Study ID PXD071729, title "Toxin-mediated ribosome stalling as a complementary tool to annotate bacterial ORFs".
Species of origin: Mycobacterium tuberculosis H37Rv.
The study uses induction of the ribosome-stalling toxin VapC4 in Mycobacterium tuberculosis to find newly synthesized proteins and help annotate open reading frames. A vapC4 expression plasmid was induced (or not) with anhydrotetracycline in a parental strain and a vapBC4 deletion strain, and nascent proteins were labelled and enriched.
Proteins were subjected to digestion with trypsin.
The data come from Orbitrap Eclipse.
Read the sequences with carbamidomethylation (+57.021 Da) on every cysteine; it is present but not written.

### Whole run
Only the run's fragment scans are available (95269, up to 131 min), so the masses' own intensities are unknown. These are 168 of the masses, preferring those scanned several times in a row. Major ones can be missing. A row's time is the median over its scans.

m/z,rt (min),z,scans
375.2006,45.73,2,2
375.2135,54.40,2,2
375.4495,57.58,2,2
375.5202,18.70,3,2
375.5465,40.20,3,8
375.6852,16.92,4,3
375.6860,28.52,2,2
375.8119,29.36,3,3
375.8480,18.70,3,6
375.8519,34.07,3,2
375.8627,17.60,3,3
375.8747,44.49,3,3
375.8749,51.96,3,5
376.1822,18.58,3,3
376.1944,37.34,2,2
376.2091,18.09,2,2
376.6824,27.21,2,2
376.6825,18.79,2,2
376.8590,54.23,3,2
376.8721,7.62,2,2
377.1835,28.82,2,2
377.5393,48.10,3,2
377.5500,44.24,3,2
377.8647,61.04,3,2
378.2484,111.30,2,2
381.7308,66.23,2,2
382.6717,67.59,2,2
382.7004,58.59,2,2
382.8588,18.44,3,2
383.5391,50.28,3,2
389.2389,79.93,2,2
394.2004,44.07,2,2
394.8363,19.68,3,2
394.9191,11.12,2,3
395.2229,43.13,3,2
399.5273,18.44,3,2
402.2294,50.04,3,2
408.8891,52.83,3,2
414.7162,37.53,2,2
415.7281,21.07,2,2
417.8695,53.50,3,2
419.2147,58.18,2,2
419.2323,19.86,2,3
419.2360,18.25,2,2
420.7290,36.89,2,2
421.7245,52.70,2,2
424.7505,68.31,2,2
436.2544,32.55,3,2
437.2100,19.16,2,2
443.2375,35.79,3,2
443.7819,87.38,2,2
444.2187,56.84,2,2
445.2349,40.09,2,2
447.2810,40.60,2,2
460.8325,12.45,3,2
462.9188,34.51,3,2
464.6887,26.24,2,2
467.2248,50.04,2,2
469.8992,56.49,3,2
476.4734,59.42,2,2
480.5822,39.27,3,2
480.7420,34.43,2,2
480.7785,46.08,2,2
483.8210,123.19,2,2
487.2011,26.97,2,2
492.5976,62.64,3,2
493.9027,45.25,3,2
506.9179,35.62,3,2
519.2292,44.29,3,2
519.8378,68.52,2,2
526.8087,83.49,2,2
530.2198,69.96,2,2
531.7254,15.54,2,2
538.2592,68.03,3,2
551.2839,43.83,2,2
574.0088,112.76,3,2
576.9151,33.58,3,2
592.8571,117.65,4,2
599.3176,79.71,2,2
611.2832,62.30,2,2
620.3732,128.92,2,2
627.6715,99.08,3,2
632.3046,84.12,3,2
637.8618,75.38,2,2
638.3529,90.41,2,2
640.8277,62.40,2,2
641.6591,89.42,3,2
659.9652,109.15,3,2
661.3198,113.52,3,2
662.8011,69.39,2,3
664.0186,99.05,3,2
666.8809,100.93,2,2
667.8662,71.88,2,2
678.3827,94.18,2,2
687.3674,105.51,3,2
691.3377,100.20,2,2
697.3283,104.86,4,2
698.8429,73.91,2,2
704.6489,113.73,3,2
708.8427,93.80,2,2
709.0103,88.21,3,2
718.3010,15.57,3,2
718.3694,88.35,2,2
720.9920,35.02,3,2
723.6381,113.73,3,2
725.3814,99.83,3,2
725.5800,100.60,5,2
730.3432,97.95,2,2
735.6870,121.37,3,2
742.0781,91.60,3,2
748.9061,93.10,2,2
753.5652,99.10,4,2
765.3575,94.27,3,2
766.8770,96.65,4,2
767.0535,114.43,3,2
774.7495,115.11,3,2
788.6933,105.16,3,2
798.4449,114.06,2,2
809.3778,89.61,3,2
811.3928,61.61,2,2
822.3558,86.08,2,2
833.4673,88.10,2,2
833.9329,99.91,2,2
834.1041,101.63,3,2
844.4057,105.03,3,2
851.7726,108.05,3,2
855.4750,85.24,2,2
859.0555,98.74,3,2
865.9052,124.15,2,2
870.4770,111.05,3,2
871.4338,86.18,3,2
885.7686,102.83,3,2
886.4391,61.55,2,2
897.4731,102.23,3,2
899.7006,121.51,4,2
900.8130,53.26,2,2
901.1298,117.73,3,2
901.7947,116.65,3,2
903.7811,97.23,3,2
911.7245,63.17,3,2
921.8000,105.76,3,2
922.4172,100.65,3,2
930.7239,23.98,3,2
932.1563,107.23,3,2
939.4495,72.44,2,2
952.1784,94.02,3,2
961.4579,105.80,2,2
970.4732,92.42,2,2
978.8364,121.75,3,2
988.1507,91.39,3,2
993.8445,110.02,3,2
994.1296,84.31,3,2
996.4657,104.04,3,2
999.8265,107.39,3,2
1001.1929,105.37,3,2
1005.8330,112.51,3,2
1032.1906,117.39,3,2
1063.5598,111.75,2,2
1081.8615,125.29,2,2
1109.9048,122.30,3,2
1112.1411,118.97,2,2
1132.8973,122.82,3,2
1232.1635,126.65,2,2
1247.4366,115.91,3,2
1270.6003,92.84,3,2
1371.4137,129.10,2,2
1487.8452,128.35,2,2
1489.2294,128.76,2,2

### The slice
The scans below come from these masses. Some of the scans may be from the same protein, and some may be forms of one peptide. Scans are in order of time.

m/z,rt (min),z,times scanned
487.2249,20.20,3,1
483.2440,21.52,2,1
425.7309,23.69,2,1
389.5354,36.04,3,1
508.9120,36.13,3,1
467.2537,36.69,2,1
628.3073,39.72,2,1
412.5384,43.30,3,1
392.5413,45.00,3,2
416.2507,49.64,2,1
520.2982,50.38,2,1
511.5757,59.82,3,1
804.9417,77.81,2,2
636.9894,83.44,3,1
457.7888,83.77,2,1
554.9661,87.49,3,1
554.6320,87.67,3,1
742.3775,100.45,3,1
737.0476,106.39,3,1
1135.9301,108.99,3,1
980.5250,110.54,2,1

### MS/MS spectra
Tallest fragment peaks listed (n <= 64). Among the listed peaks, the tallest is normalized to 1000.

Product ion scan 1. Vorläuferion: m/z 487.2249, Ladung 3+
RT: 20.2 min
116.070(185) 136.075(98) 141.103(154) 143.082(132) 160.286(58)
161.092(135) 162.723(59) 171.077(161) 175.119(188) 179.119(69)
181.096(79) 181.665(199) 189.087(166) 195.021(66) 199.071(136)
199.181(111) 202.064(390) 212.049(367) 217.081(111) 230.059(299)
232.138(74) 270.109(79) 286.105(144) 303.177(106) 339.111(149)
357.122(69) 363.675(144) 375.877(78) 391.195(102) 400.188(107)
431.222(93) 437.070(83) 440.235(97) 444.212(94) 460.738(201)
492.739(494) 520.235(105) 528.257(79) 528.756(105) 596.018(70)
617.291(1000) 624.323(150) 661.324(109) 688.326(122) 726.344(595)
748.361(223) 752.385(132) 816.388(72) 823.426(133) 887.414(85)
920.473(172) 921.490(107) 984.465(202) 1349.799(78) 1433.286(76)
Peptide call: STDTAPAQTM(+15.99)HAGR
Match probability: 99%
Protein: Acetolactate synthase large subunit IlvG (ilvG, P9WG39)
Annotated peaks:
  175.12 y1
  232.14 y2
  303.18 y3
  440.24 y4
  688.33 y6
  816.39 y7
  887.41 y8
  444.21 y8++
  984.47 y9
  492.74 y9++
  528.26 y10++
  189.09 b2
  624.32 y6-CH4SO
  752.39 y7-CH4SO
  920.47 y9-CH4SO
  460.74 y9-CH4SO++
  171.08 b2-H2O
  286.11 b3-H2O
  161.09 a2
  528.76 y10++ iso1

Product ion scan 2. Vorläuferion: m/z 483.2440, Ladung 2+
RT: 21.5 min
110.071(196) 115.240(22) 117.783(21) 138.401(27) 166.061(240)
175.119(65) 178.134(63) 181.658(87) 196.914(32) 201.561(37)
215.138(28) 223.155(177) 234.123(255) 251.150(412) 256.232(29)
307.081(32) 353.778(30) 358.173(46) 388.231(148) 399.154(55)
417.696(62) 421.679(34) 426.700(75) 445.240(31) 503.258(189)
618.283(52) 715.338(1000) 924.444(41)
Peptide call: IHPDDAAAR
Match probability: 99%
Protein: Probable biotin sulfoxide reductase BisC (BDS reductase) (BSO reductase) (bisC, O06817)
Annotated peaks:
  175.12 y1
  388.23 y4
  503.26 y5
  618.28 y6
  715.34 y7
  358.17 y7++
  426.70 y8++
  251.15 b2
  417.70 y8-H2O++
  223.16 a2
  399.15 int PDDA
  110.07 Imm-H

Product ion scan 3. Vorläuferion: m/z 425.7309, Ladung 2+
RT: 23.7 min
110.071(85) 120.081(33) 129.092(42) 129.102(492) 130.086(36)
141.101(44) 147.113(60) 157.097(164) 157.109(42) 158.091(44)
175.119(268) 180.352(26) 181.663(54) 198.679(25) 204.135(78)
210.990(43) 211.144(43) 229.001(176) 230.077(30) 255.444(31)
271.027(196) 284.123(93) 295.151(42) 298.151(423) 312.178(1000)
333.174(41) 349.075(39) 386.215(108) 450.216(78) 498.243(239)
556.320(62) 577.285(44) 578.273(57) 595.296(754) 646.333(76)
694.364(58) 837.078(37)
Peptide call: GVVPADHR
Match probability: 99%
Protein: Acetolactate synthase large subunit IlvG (ilvG, P9WG39)
Annotated peaks:
  175.12 y1
  312.18 y2
  498.24 y4
  595.30 y5
  298.15 y5++
  694.36 y6
  157.10 b2
  157.11 y1-H2O
  158.09 y1-NH3
  295.15 y2-NH3
  577.29 y5-H2O
  578.27 y5-NH3
  129.10 a2
  284.12 int PAD
  110.07 Imm-H

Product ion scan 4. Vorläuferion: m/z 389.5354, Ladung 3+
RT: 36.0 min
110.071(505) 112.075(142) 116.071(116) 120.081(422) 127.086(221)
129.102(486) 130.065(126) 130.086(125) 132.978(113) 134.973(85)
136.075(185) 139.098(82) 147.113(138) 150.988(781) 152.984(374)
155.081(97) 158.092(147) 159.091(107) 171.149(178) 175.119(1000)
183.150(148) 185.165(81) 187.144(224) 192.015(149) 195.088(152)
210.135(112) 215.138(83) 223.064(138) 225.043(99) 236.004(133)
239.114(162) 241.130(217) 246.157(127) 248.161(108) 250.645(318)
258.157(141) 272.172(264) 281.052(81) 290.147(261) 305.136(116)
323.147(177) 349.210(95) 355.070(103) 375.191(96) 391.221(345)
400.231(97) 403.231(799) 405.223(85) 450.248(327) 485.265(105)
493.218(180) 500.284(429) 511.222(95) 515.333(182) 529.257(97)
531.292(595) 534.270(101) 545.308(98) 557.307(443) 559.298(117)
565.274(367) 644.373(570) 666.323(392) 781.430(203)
Peptide call: NAHTSVGPLDR
Match probability: 99%
Protein: GDP-L-fucose synthase (epiA, P71791)
Annotated peaks:
  175.12 y1
  290.15 y2
  403.23 y3
  500.28 y4
  250.65 y4++
  557.31 y5
  323.15 b3
  511.22 b5
  305.14 b3-H2O
  493.22 b5-H2O
  158.09 a2
  110.07 Imm-H

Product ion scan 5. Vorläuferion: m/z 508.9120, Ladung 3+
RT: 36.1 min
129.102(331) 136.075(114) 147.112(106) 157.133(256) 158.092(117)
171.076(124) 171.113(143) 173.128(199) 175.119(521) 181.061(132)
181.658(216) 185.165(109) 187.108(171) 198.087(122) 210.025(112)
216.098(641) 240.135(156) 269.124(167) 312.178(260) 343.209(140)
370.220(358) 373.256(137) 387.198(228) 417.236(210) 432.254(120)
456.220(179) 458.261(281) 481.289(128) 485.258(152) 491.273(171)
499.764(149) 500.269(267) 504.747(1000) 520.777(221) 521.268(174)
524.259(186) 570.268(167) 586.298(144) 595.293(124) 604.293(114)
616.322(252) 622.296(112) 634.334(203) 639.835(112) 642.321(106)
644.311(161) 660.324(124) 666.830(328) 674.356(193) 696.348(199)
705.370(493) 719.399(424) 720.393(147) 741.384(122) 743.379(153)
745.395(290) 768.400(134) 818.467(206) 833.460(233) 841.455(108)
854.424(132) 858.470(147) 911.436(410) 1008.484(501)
Peptide call: NTAVMPGGTTAHPDR
Match probability: 99%
Protein: Probable biotin sulfoxide reductase BisC (BDS reductase) (BSO reductase) (bisC, O06817)
Annotated peaks:
  175.12 y1
  387.20 y3
  524.26 y4
  595.29 y5
  696.35 y6
  854.42 y8
  911.44 y9
  456.22 y9++
  1008.48 y10
  504.75 y10++
  570.27 y11++
  216.10 b2
  158.09 y1-NH3
  198.09 b2-H2O
  269.12 b3-H2O

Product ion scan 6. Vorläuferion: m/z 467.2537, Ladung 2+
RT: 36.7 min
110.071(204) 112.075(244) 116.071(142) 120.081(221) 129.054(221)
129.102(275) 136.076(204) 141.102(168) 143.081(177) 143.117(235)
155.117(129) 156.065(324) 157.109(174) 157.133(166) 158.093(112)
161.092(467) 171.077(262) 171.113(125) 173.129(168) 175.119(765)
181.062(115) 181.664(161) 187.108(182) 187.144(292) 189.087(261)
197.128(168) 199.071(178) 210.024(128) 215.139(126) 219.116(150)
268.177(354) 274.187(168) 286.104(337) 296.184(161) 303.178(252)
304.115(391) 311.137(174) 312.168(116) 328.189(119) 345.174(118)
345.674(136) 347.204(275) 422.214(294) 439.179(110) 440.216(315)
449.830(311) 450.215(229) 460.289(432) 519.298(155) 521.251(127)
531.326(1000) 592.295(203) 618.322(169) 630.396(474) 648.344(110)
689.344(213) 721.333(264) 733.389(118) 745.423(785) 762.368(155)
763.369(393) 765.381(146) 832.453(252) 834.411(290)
Peptide call: TSDVALATR
Match probability: 99%
Protein: Probable conserved transmembrane protein (Rv0996, O05579)
Annotated peaks:
  175.12 y1
  347.20 y3
  460.29 y4
  531.33 y5
  630.40 y6
  745.42 y7
  832.45 y8
  189.09 b2
  304.12 b3
  157.11 y1-H2O
  158.09 y1-NH3
  171.08 b2-H2O
  286.10 b3-H2O
  161.09 a2

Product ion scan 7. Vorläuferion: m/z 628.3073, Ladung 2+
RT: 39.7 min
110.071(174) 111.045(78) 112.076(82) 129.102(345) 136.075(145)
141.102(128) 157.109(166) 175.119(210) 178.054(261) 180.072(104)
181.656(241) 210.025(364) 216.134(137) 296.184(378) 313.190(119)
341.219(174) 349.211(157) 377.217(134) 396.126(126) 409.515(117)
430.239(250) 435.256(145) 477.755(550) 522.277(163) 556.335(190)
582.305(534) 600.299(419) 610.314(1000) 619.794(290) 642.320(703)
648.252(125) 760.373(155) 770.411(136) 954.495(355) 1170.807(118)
Peptide call: WDPSKPDGTPR
Match probability: 99%
Protein: GDP-L-fucose synthase (epiA, P71791)
Annotated peaks:
  175.12 y1
  430.24 y4
  642.32 y6
  770.41 y7
  954.50 y9
  477.76 y9++
  157.11 y1-H2O
  619.79 precursor-NH3++

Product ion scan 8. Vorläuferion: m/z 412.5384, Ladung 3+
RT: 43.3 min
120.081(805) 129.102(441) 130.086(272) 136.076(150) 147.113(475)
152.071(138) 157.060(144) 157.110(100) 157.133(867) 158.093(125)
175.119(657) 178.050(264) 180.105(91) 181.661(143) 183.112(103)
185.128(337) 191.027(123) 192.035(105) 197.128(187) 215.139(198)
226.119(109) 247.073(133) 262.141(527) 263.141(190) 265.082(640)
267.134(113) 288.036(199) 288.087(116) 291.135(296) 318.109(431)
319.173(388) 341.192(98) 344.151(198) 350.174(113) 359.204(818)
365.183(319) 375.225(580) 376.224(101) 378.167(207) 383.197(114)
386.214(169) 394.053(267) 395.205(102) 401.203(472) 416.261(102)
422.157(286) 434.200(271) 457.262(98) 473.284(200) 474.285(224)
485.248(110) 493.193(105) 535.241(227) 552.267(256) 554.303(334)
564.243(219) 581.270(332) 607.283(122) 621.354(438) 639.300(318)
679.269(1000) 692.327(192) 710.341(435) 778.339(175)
Peptide call: DREYDVVPSR
Match probability: 95%
Protein: Probable conserved transmembrane protein (Rv0996, O05579)
Annotated peaks:
  175.12 y1
  359.20 y3
  180.11 y3++
  564.24 b4
  679.27 b5
  778.34 b6
  157.11 y1-H2O
  158.09 y1-NH3
  341.19 y3-H2O
  136.08 Imm-Y

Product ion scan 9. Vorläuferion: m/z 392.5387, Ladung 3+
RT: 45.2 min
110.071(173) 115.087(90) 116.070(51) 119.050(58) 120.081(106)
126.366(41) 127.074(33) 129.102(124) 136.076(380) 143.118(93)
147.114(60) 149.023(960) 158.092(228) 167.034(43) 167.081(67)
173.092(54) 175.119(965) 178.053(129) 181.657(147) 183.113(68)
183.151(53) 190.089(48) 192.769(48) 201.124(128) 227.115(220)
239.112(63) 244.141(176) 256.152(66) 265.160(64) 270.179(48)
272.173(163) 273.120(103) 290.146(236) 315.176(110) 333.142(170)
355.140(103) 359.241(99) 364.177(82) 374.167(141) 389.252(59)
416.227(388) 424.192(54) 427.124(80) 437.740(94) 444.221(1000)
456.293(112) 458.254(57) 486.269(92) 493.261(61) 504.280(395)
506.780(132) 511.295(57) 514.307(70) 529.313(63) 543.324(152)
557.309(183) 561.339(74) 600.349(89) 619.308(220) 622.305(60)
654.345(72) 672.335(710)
Peptide call: SRAELDLTDR
Match probability: 99%
Protein: GDP-L-fucose synthase (epiA, P71791)
Annotated peaks:
  175.12 y1
  290.15 y2
  504.28 y4
  619.31 y5
  244.14 b2
  315.18 b3
  158.09 b3++
  444.22 b4
  557.31 b5
  672.34 b6
  273.12 y2-NH3
  374.17 y3-NH3
  486.27 y4-H2O
  227.12 b2-NH3
  416.23 a4
  529.31 a5

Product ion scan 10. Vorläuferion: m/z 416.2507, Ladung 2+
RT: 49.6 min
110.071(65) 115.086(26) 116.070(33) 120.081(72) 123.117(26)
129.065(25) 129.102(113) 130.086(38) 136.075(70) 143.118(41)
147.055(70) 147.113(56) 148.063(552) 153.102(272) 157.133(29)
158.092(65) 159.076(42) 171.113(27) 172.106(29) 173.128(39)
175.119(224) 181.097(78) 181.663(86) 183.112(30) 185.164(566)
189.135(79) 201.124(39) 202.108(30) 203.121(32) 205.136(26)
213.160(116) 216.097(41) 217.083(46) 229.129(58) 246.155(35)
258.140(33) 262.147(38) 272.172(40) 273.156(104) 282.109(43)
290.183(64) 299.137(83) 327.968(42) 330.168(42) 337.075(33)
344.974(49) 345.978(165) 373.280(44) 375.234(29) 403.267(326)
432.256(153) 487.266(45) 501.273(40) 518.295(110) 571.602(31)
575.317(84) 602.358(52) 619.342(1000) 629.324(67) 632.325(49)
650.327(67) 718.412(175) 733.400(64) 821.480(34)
Peptide call: no confident match

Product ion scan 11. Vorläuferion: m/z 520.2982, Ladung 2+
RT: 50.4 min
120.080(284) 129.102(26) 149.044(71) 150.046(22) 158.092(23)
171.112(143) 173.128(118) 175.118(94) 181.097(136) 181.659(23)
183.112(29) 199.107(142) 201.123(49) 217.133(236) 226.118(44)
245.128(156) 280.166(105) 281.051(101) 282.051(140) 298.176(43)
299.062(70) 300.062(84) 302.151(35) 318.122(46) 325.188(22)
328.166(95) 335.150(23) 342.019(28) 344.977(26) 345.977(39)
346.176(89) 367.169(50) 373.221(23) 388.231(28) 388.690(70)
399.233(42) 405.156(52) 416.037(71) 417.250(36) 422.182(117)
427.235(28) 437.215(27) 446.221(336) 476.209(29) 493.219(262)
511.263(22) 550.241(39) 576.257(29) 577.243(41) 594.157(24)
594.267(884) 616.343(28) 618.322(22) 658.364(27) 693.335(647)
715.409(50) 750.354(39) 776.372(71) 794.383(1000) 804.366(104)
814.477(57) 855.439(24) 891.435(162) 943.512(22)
Peptide call: PQVVIDAAAR
Match probability: 70%
Other contenders: another sequence or form - 30%
Protein: GDP-L-fucose synthase (epiA, P71791), if the peptide is right
Annotated peaks:
  175.12 y1
  388.23 y4
  616.34 y6
  715.41 y7
  814.48 y8
  226.12 b2
  325.19 b3
  158.09 y1-NH3
  399.23 y8-NH3++

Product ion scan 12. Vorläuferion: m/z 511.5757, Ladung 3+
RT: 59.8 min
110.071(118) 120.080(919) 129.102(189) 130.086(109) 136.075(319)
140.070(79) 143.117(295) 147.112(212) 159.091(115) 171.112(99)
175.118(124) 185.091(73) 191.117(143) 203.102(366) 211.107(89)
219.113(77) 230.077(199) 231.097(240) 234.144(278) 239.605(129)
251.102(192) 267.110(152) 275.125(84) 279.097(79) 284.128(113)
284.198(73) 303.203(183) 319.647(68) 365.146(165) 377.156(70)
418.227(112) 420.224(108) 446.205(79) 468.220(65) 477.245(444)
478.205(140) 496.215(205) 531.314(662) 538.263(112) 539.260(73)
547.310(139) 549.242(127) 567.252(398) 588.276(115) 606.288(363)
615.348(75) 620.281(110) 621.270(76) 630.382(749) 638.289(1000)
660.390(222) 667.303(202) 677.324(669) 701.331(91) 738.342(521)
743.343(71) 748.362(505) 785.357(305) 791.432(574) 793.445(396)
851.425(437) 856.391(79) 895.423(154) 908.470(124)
Peptide call: HEQTAAFAAEGWSK
Match probability: 99%
Protein: Acetolactate synthase large subunit IlvG (ilvG, P9WG39)
Annotated peaks:
  147.11 y1
  234.14 y2
  420.22 y3
  477.25 y4
  606.29 y5
  677.32 y6
  748.36 y7
  895.42 y8
  267.11 b2
  496.22 b4
  567.25 b5
  284.13 b5++
  638.29 b6
  319.65 b6++
  785.36 b7
  856.39 b8
  129.10 y1-H2O
  130.09 y1-NH3
  588.28 y5-H2O
  377.16 b3-H2O
  478.21 b4-H2O
  239.61 b4-H2O++
  549.24 b5-H2O
  275.13 b5-H2O++
  620.28 b6-H2O
  468.22 a4
  539.26 a5
  191.12 int AF-CO
  219.11 int AF
  110.07 Imm-H
  120.08 Imm-F
  159.09 Imm-W
Likely also present: GGDYVLDGVK, 2+, precursor 511.76. Ions: b3 230.08, y3 303.20, y4 418.23, y5 531.31, y6 630.38, y7 793.45, y8 908.47

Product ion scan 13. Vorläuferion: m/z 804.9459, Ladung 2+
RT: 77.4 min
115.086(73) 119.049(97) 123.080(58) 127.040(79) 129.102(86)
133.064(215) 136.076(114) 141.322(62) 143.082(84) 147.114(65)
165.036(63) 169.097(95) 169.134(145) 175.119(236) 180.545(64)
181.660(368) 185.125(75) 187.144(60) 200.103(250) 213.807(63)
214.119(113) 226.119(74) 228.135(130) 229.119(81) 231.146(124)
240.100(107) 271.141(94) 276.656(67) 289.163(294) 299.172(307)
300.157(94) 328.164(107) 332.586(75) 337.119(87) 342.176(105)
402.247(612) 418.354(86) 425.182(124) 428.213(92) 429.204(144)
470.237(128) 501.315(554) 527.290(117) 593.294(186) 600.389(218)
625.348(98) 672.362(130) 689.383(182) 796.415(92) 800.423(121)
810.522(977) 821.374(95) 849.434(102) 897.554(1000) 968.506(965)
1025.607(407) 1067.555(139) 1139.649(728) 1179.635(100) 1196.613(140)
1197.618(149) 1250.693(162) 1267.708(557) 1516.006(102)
Peptide call: AAAQQNQSPLVVLGGR
Match probability: 99%
Protein: Acetolactate synthase large subunit IlvG (ilvG, P9WG39)
Annotated peaks:
  175.12 y1
  289.16 y3
  402.25 y4
  501.32 y5
  600.39 y6
  810.52 y8
  897.55 y9
  1025.61 y10
  1139.65 y11
  1267.71 y12
  143.08 b2
  214.12 b3
  342.18 b4
  470.24 b5
  1250.69 y12-NH3
  689.38 y13-H2O++
  115.09 a2
  200.10 int AQ
  228.14 int LGG
  271.14 int AAQ
  328.16 int AQQ

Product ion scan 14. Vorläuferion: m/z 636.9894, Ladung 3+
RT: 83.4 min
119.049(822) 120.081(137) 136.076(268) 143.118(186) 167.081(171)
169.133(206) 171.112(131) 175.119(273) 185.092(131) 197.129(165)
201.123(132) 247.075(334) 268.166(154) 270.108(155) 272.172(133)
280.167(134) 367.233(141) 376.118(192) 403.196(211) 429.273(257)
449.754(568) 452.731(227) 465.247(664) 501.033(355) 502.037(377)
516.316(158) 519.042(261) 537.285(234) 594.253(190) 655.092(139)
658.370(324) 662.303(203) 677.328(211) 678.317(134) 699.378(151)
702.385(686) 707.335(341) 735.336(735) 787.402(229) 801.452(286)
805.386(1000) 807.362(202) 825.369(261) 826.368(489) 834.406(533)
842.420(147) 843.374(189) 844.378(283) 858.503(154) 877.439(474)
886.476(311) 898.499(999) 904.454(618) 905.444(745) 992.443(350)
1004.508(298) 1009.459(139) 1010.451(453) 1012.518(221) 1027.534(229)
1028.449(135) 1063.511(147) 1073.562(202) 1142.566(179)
Peptide call: not identified
A peptide near this m/z would explain some peaks: HVEVPDQVVAVGDDAMVK, 3+, precursor 636.66. Ions: b4 465.25, b6 677.33, y6 678.32, y7 735.34, b7 805.39, y8 834.41, b8 904.45, y9 905.44, y10 1004.51

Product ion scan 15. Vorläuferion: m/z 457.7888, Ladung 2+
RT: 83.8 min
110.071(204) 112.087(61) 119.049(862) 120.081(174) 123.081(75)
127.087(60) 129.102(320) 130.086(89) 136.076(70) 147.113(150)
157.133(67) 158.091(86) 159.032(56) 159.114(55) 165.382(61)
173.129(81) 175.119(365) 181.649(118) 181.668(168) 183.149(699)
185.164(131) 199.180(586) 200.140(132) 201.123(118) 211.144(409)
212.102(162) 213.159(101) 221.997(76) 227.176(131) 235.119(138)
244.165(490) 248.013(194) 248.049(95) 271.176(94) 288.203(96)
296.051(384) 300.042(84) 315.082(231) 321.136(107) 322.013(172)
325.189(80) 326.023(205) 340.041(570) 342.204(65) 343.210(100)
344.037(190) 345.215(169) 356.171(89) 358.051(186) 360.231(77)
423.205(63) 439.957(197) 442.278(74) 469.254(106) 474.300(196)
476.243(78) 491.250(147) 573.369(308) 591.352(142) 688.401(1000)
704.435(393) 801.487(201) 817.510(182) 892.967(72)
Peptide call: LLDVSVLR
Match probability: 99%
Protein: GDP-L-fucose synthase (epiA, P71791)
Annotated peaks:
  175.12 y1
  288.20 y2
  474.30 y4
  573.37 y5
  688.40 y6
  801.49 y7
  227.18 b2
  342.20 b3
  158.09 y1-NH3
  271.18 y2-NH3
  199.18 a2
  112.09 Imm-R-NH3

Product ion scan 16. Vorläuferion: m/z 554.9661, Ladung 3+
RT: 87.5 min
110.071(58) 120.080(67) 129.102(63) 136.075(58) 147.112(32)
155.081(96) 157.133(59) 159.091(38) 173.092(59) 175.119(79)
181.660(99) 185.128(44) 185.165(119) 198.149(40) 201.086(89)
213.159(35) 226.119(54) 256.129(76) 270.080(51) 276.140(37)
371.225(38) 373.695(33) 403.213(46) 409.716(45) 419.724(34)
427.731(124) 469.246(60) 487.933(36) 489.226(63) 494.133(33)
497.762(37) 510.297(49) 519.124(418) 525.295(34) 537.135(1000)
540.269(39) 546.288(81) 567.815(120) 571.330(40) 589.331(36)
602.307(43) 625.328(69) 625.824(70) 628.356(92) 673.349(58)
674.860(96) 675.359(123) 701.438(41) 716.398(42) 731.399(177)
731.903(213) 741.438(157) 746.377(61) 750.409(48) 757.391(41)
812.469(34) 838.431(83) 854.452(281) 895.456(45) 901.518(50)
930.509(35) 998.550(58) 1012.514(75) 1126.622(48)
Peptide call: AELVDDRIPLHPMR as its M+1 isotope
Match probability: 99%
Protein: Acetolactate synthase large subunit IlvG (ilvG, P9WG39)
Annotated peaks:
  175.12 y1
  403.21 y3
  540.27 y4
  750.41 y6
  510.30 y8++
  567.82 y9++
  625.33 y10++
  674.86 y11++
  731.40 y12++
  201.09 b2
  895.46 b8-NH3
  173.09 a2
  110.07 Imm-H
  625.82 y10++ iso1
  675.36 y11++ iso1
  731.90 y12++ iso1

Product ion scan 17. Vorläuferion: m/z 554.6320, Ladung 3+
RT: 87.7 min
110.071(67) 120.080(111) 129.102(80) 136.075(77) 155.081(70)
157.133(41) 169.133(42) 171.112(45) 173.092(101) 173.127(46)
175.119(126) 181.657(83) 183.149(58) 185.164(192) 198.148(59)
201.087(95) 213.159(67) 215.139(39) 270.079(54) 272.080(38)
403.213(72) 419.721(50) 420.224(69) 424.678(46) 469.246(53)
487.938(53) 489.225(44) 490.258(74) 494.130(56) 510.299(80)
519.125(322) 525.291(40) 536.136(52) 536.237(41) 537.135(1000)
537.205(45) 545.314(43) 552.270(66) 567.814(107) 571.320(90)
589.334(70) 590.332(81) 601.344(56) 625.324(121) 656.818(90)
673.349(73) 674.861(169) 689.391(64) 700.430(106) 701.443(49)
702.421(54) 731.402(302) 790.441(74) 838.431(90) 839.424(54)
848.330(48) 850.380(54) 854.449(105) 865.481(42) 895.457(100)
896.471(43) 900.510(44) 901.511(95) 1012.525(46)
Peptide call: AELVDDRIPLHPMR
Match probability: 99%
Protein: Acetolactate synthase large subunit IlvG (ilvG, P9WG39)
Annotated peaks:
  175.12 y1
  403.21 y3
  510.30 y8++
  567.81 y9++
  625.32 y10++
  674.86 y11++
  731.40 y12++
  487.94 y12+++
  201.09 b2
  895.46 b8-NH3
  173.09 a2
  110.07 Imm-H

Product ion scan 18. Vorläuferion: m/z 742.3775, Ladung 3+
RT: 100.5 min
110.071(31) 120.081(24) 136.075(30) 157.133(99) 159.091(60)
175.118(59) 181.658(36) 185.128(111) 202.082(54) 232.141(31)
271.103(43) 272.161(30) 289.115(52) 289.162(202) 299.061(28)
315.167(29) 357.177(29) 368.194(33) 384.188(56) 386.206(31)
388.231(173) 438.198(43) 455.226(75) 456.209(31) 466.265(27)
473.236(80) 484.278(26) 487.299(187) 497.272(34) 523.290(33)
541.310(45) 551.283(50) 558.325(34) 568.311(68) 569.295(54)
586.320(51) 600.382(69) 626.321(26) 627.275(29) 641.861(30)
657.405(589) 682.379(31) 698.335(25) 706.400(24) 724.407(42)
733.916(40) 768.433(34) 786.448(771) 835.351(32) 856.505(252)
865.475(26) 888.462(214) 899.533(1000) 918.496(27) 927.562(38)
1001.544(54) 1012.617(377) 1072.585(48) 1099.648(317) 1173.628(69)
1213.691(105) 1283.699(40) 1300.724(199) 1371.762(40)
Peptide call: WGM(+15.99)GSLQEIDHVPFVAPVAR
Match probability: 60%
Other contenders: another sequence or form - 40%
Protein: Acetolactate synthase large subunit IlvG (ilvG, P9WG39), if the peptide is right
Annotated peaks:
  175.12 y1
  856.51 y8
  627.28 b11-NH3++
  110.07 Imm-H
  120.08 Imm-F
  159.09 Imm-W
Likely also present: LASNSLLEGLVVGGR, 2+, precursor 742.93. Ions: b2 185.13, y2 232.14, b3 272.16, y3 289.16, b4 386.21, y4 388.23, b5 473.24, y5 487.30, b6 586.32, y6 600.38, y7 657.41, y8 786.45, y9 899.53, y10 1012.62, y11 1099.65, y12 1213.69, y13 1300.72, y14 1371.76

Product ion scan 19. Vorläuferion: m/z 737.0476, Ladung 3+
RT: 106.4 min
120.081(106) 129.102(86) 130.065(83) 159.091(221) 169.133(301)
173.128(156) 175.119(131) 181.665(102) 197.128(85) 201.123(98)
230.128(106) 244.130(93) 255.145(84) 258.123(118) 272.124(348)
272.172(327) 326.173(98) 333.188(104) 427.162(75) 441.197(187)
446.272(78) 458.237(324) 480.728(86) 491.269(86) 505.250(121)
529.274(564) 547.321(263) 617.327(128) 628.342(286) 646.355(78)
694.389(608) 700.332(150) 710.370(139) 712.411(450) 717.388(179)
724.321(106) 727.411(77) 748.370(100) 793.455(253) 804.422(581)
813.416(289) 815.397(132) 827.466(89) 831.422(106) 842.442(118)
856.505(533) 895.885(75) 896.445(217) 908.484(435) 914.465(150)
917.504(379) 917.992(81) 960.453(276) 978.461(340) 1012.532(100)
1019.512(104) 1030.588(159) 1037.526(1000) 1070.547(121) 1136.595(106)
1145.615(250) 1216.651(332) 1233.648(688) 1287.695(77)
Peptide call: WGMGSLQEIDHVPFVAPVAR
Match probability: 60%
Other contenders: another sequence or form - 40%
Protein: Acetolactate synthase large subunit IlvG (ilvG, P9WG39), if the peptide is right
Annotated peaks:
  175.12 y1
  856.51 y8
  917.99 y17++
  120.08 Imm-F
  159.09 Imm-W
Likely also present: WAADLLSAADALTR, 2+, precursor 737.39. Ions: b2 258.12, y6 646.36, y7 717.39, y8 804.42, y9 917.50, y10 1030.59, y11 1145.62, y12 1216.65, y13 1287.70

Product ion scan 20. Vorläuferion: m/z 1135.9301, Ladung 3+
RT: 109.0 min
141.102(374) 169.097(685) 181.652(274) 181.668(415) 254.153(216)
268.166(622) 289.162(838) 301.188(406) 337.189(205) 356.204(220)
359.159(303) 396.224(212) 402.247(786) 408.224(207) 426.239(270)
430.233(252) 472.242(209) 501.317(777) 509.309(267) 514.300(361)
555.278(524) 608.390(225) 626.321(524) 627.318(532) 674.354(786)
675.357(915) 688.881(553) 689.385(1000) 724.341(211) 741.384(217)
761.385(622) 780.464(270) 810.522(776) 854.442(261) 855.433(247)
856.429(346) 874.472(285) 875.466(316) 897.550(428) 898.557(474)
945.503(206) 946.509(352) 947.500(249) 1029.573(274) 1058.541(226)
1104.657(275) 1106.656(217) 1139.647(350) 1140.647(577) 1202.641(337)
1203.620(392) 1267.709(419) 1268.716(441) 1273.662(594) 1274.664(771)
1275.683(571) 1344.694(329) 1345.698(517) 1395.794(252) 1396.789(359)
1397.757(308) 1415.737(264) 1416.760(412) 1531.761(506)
Peptide call: VPGVAALTAGPGITNGMSAMAAAQQNQSPLVVLGGR as its M+1 isotope
Match probability: 80%
Other contenders: VPGVAALTAGPGITN(+0.98)GMSAMAAAQQNQSPLVVLGGR - 5%
Protein: Acetolactate synthase large subunit IlvG (ilvG, P9WG39)
Annotated peaks under the best match:
  289.16 y3
  402.25 y4
  501.32 y5
  810.52 y8
  897.55 y9
  1139.65 y11
  1267.71 y12
  1395.79 y13
  254.15 b3
  780.46 b9
  1104.66 b13
  689.39 y13-H2O++
  268.17 int PGI
  396.22 int PGVAA
  426.24 int QSPL
  509.31 int PGVAAL
  898.56 y9 iso1
  1140.65 y11 iso1
  1268.72 y12 iso1
  1396.79 y13 iso1

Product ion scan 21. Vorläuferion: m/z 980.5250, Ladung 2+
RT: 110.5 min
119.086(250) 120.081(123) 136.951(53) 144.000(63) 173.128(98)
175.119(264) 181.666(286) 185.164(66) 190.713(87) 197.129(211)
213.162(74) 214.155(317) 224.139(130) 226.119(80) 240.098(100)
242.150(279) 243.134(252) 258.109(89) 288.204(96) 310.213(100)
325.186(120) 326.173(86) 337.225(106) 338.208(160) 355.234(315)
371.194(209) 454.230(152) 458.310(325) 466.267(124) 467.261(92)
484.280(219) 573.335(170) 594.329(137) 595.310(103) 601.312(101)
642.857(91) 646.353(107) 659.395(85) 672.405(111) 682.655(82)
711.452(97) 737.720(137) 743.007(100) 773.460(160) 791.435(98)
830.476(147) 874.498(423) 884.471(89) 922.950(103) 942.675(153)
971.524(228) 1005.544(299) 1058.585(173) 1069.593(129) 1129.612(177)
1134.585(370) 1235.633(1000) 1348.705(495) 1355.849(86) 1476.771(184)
Peptide call: QLLEQLTEMTTVDAVIR
Match probability: 99%
Protein: Probable inactive lipase Rv1592c (Rv1592c, P9WK89) (or a close relative)
Annotated peaks:
  175.12 y1
  288.20 y2
  458.31 y4
  573.34 y5
  672.41 y6
  773.46 y7
  874.50 y8
  1005.54 y9
  1134.59 y10
  1235.63 y11
  1348.71 y12
  1476.77 y13
  242.15 b2
  355.23 b3
  484.28 b4
  224.14 b2-H2O
  337.23 b3-H2O
  338.21 b3-NH3
  466.27 b4-H2O
  594.33 b5-H2O
  595.31 b5-NH3
  214.16 a2
  971.52 precursor-H2O++
  185.16 int VI-CO
  213.16 int VI
  240.10 int EQ-H2O
  243.13 int LE
  258.11 int EQ
  371.19 int LEQ

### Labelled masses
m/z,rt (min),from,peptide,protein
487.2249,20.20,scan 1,STDTAPAQTM(+15.99)HAGR,ilvG
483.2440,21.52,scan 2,IHPDDAAAR,bisC
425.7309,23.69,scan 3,GVVPADHR,ilvG
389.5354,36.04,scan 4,NAHTSVGPLDR,epiA
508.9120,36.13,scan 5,NTAVMPGGTTAHPDR,bisC
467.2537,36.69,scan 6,TSDVALATR,Probable conserved transmembrane protein (O05579)
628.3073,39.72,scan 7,WDPSKPDGTPR,epiA
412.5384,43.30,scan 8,DREYDVVPSR,Probable conserved transmembrane protein (O05579)
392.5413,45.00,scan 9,SRAELDLTDR,epiA
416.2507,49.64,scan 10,unknown,-
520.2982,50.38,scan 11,PQVVIDAAAR (uncertain),"epiA, if the peptide is right"
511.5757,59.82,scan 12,HEQTAAFAAEGWSK,ilvG
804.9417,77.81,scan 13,AAAQQNQSPLVVLGGR,ilvG
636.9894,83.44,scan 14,unknown,-
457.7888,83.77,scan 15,LLDVSVLR,epiA
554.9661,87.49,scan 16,AELVDDRIPLHPMR as its M+1 isotope,ilvG
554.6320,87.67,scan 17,AELVDDRIPLHPMR,ilvG
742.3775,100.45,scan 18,WGM(+15.99)GSLQEIDHVPFVAPVAR (uncertain),"ilvG, if the peptide is right"
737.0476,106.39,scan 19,WGMGSLQEIDHVPFVAPVAR (uncertain),"ilvG, if the peptide is right"
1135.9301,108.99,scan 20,VPGVAALTAGPGITNGMSAMAAAQQNQSPLVVLGGR as its M+1 isotope (uncertain),ilvG
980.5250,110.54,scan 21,QLLEQLTEMTTVDAVIR,Rv1592c (or a close relative)

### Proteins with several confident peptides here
- Scans 1, 3, 12, 13, 16, 17 and 20: 6 peptides of Acetolactate synthase large subunit IlvG (ilvG, P9WG39). These scans cover residues 2-15, 56-69, 73-108, 248-255 and 354-367 of its 547 residues. Scans 18 and 19 may belong here too.
- Scans 2 and 5: 2 peptides of Probable biotin sulfoxide reductase BisC (BDS reductase) (BSO reductase) (bisC, O06817). These scans cover residues 188-202 and 657-665 of its 766 residues.
- Scans 4, 7, 9 and 15: 4 peptides of GDP-L-fucose synthase (epiA, P71791). These scans cover residues 2-12, 45-54, 273-283 and 285-292 of its 322 residues. Scan 11 may belong here too.
- Scans 6 and 8: 2 peptides of Probable conserved transmembrane protein (Rv0996, O05579). These scans cover residues 35-43 and 307-316 of its 358 residues.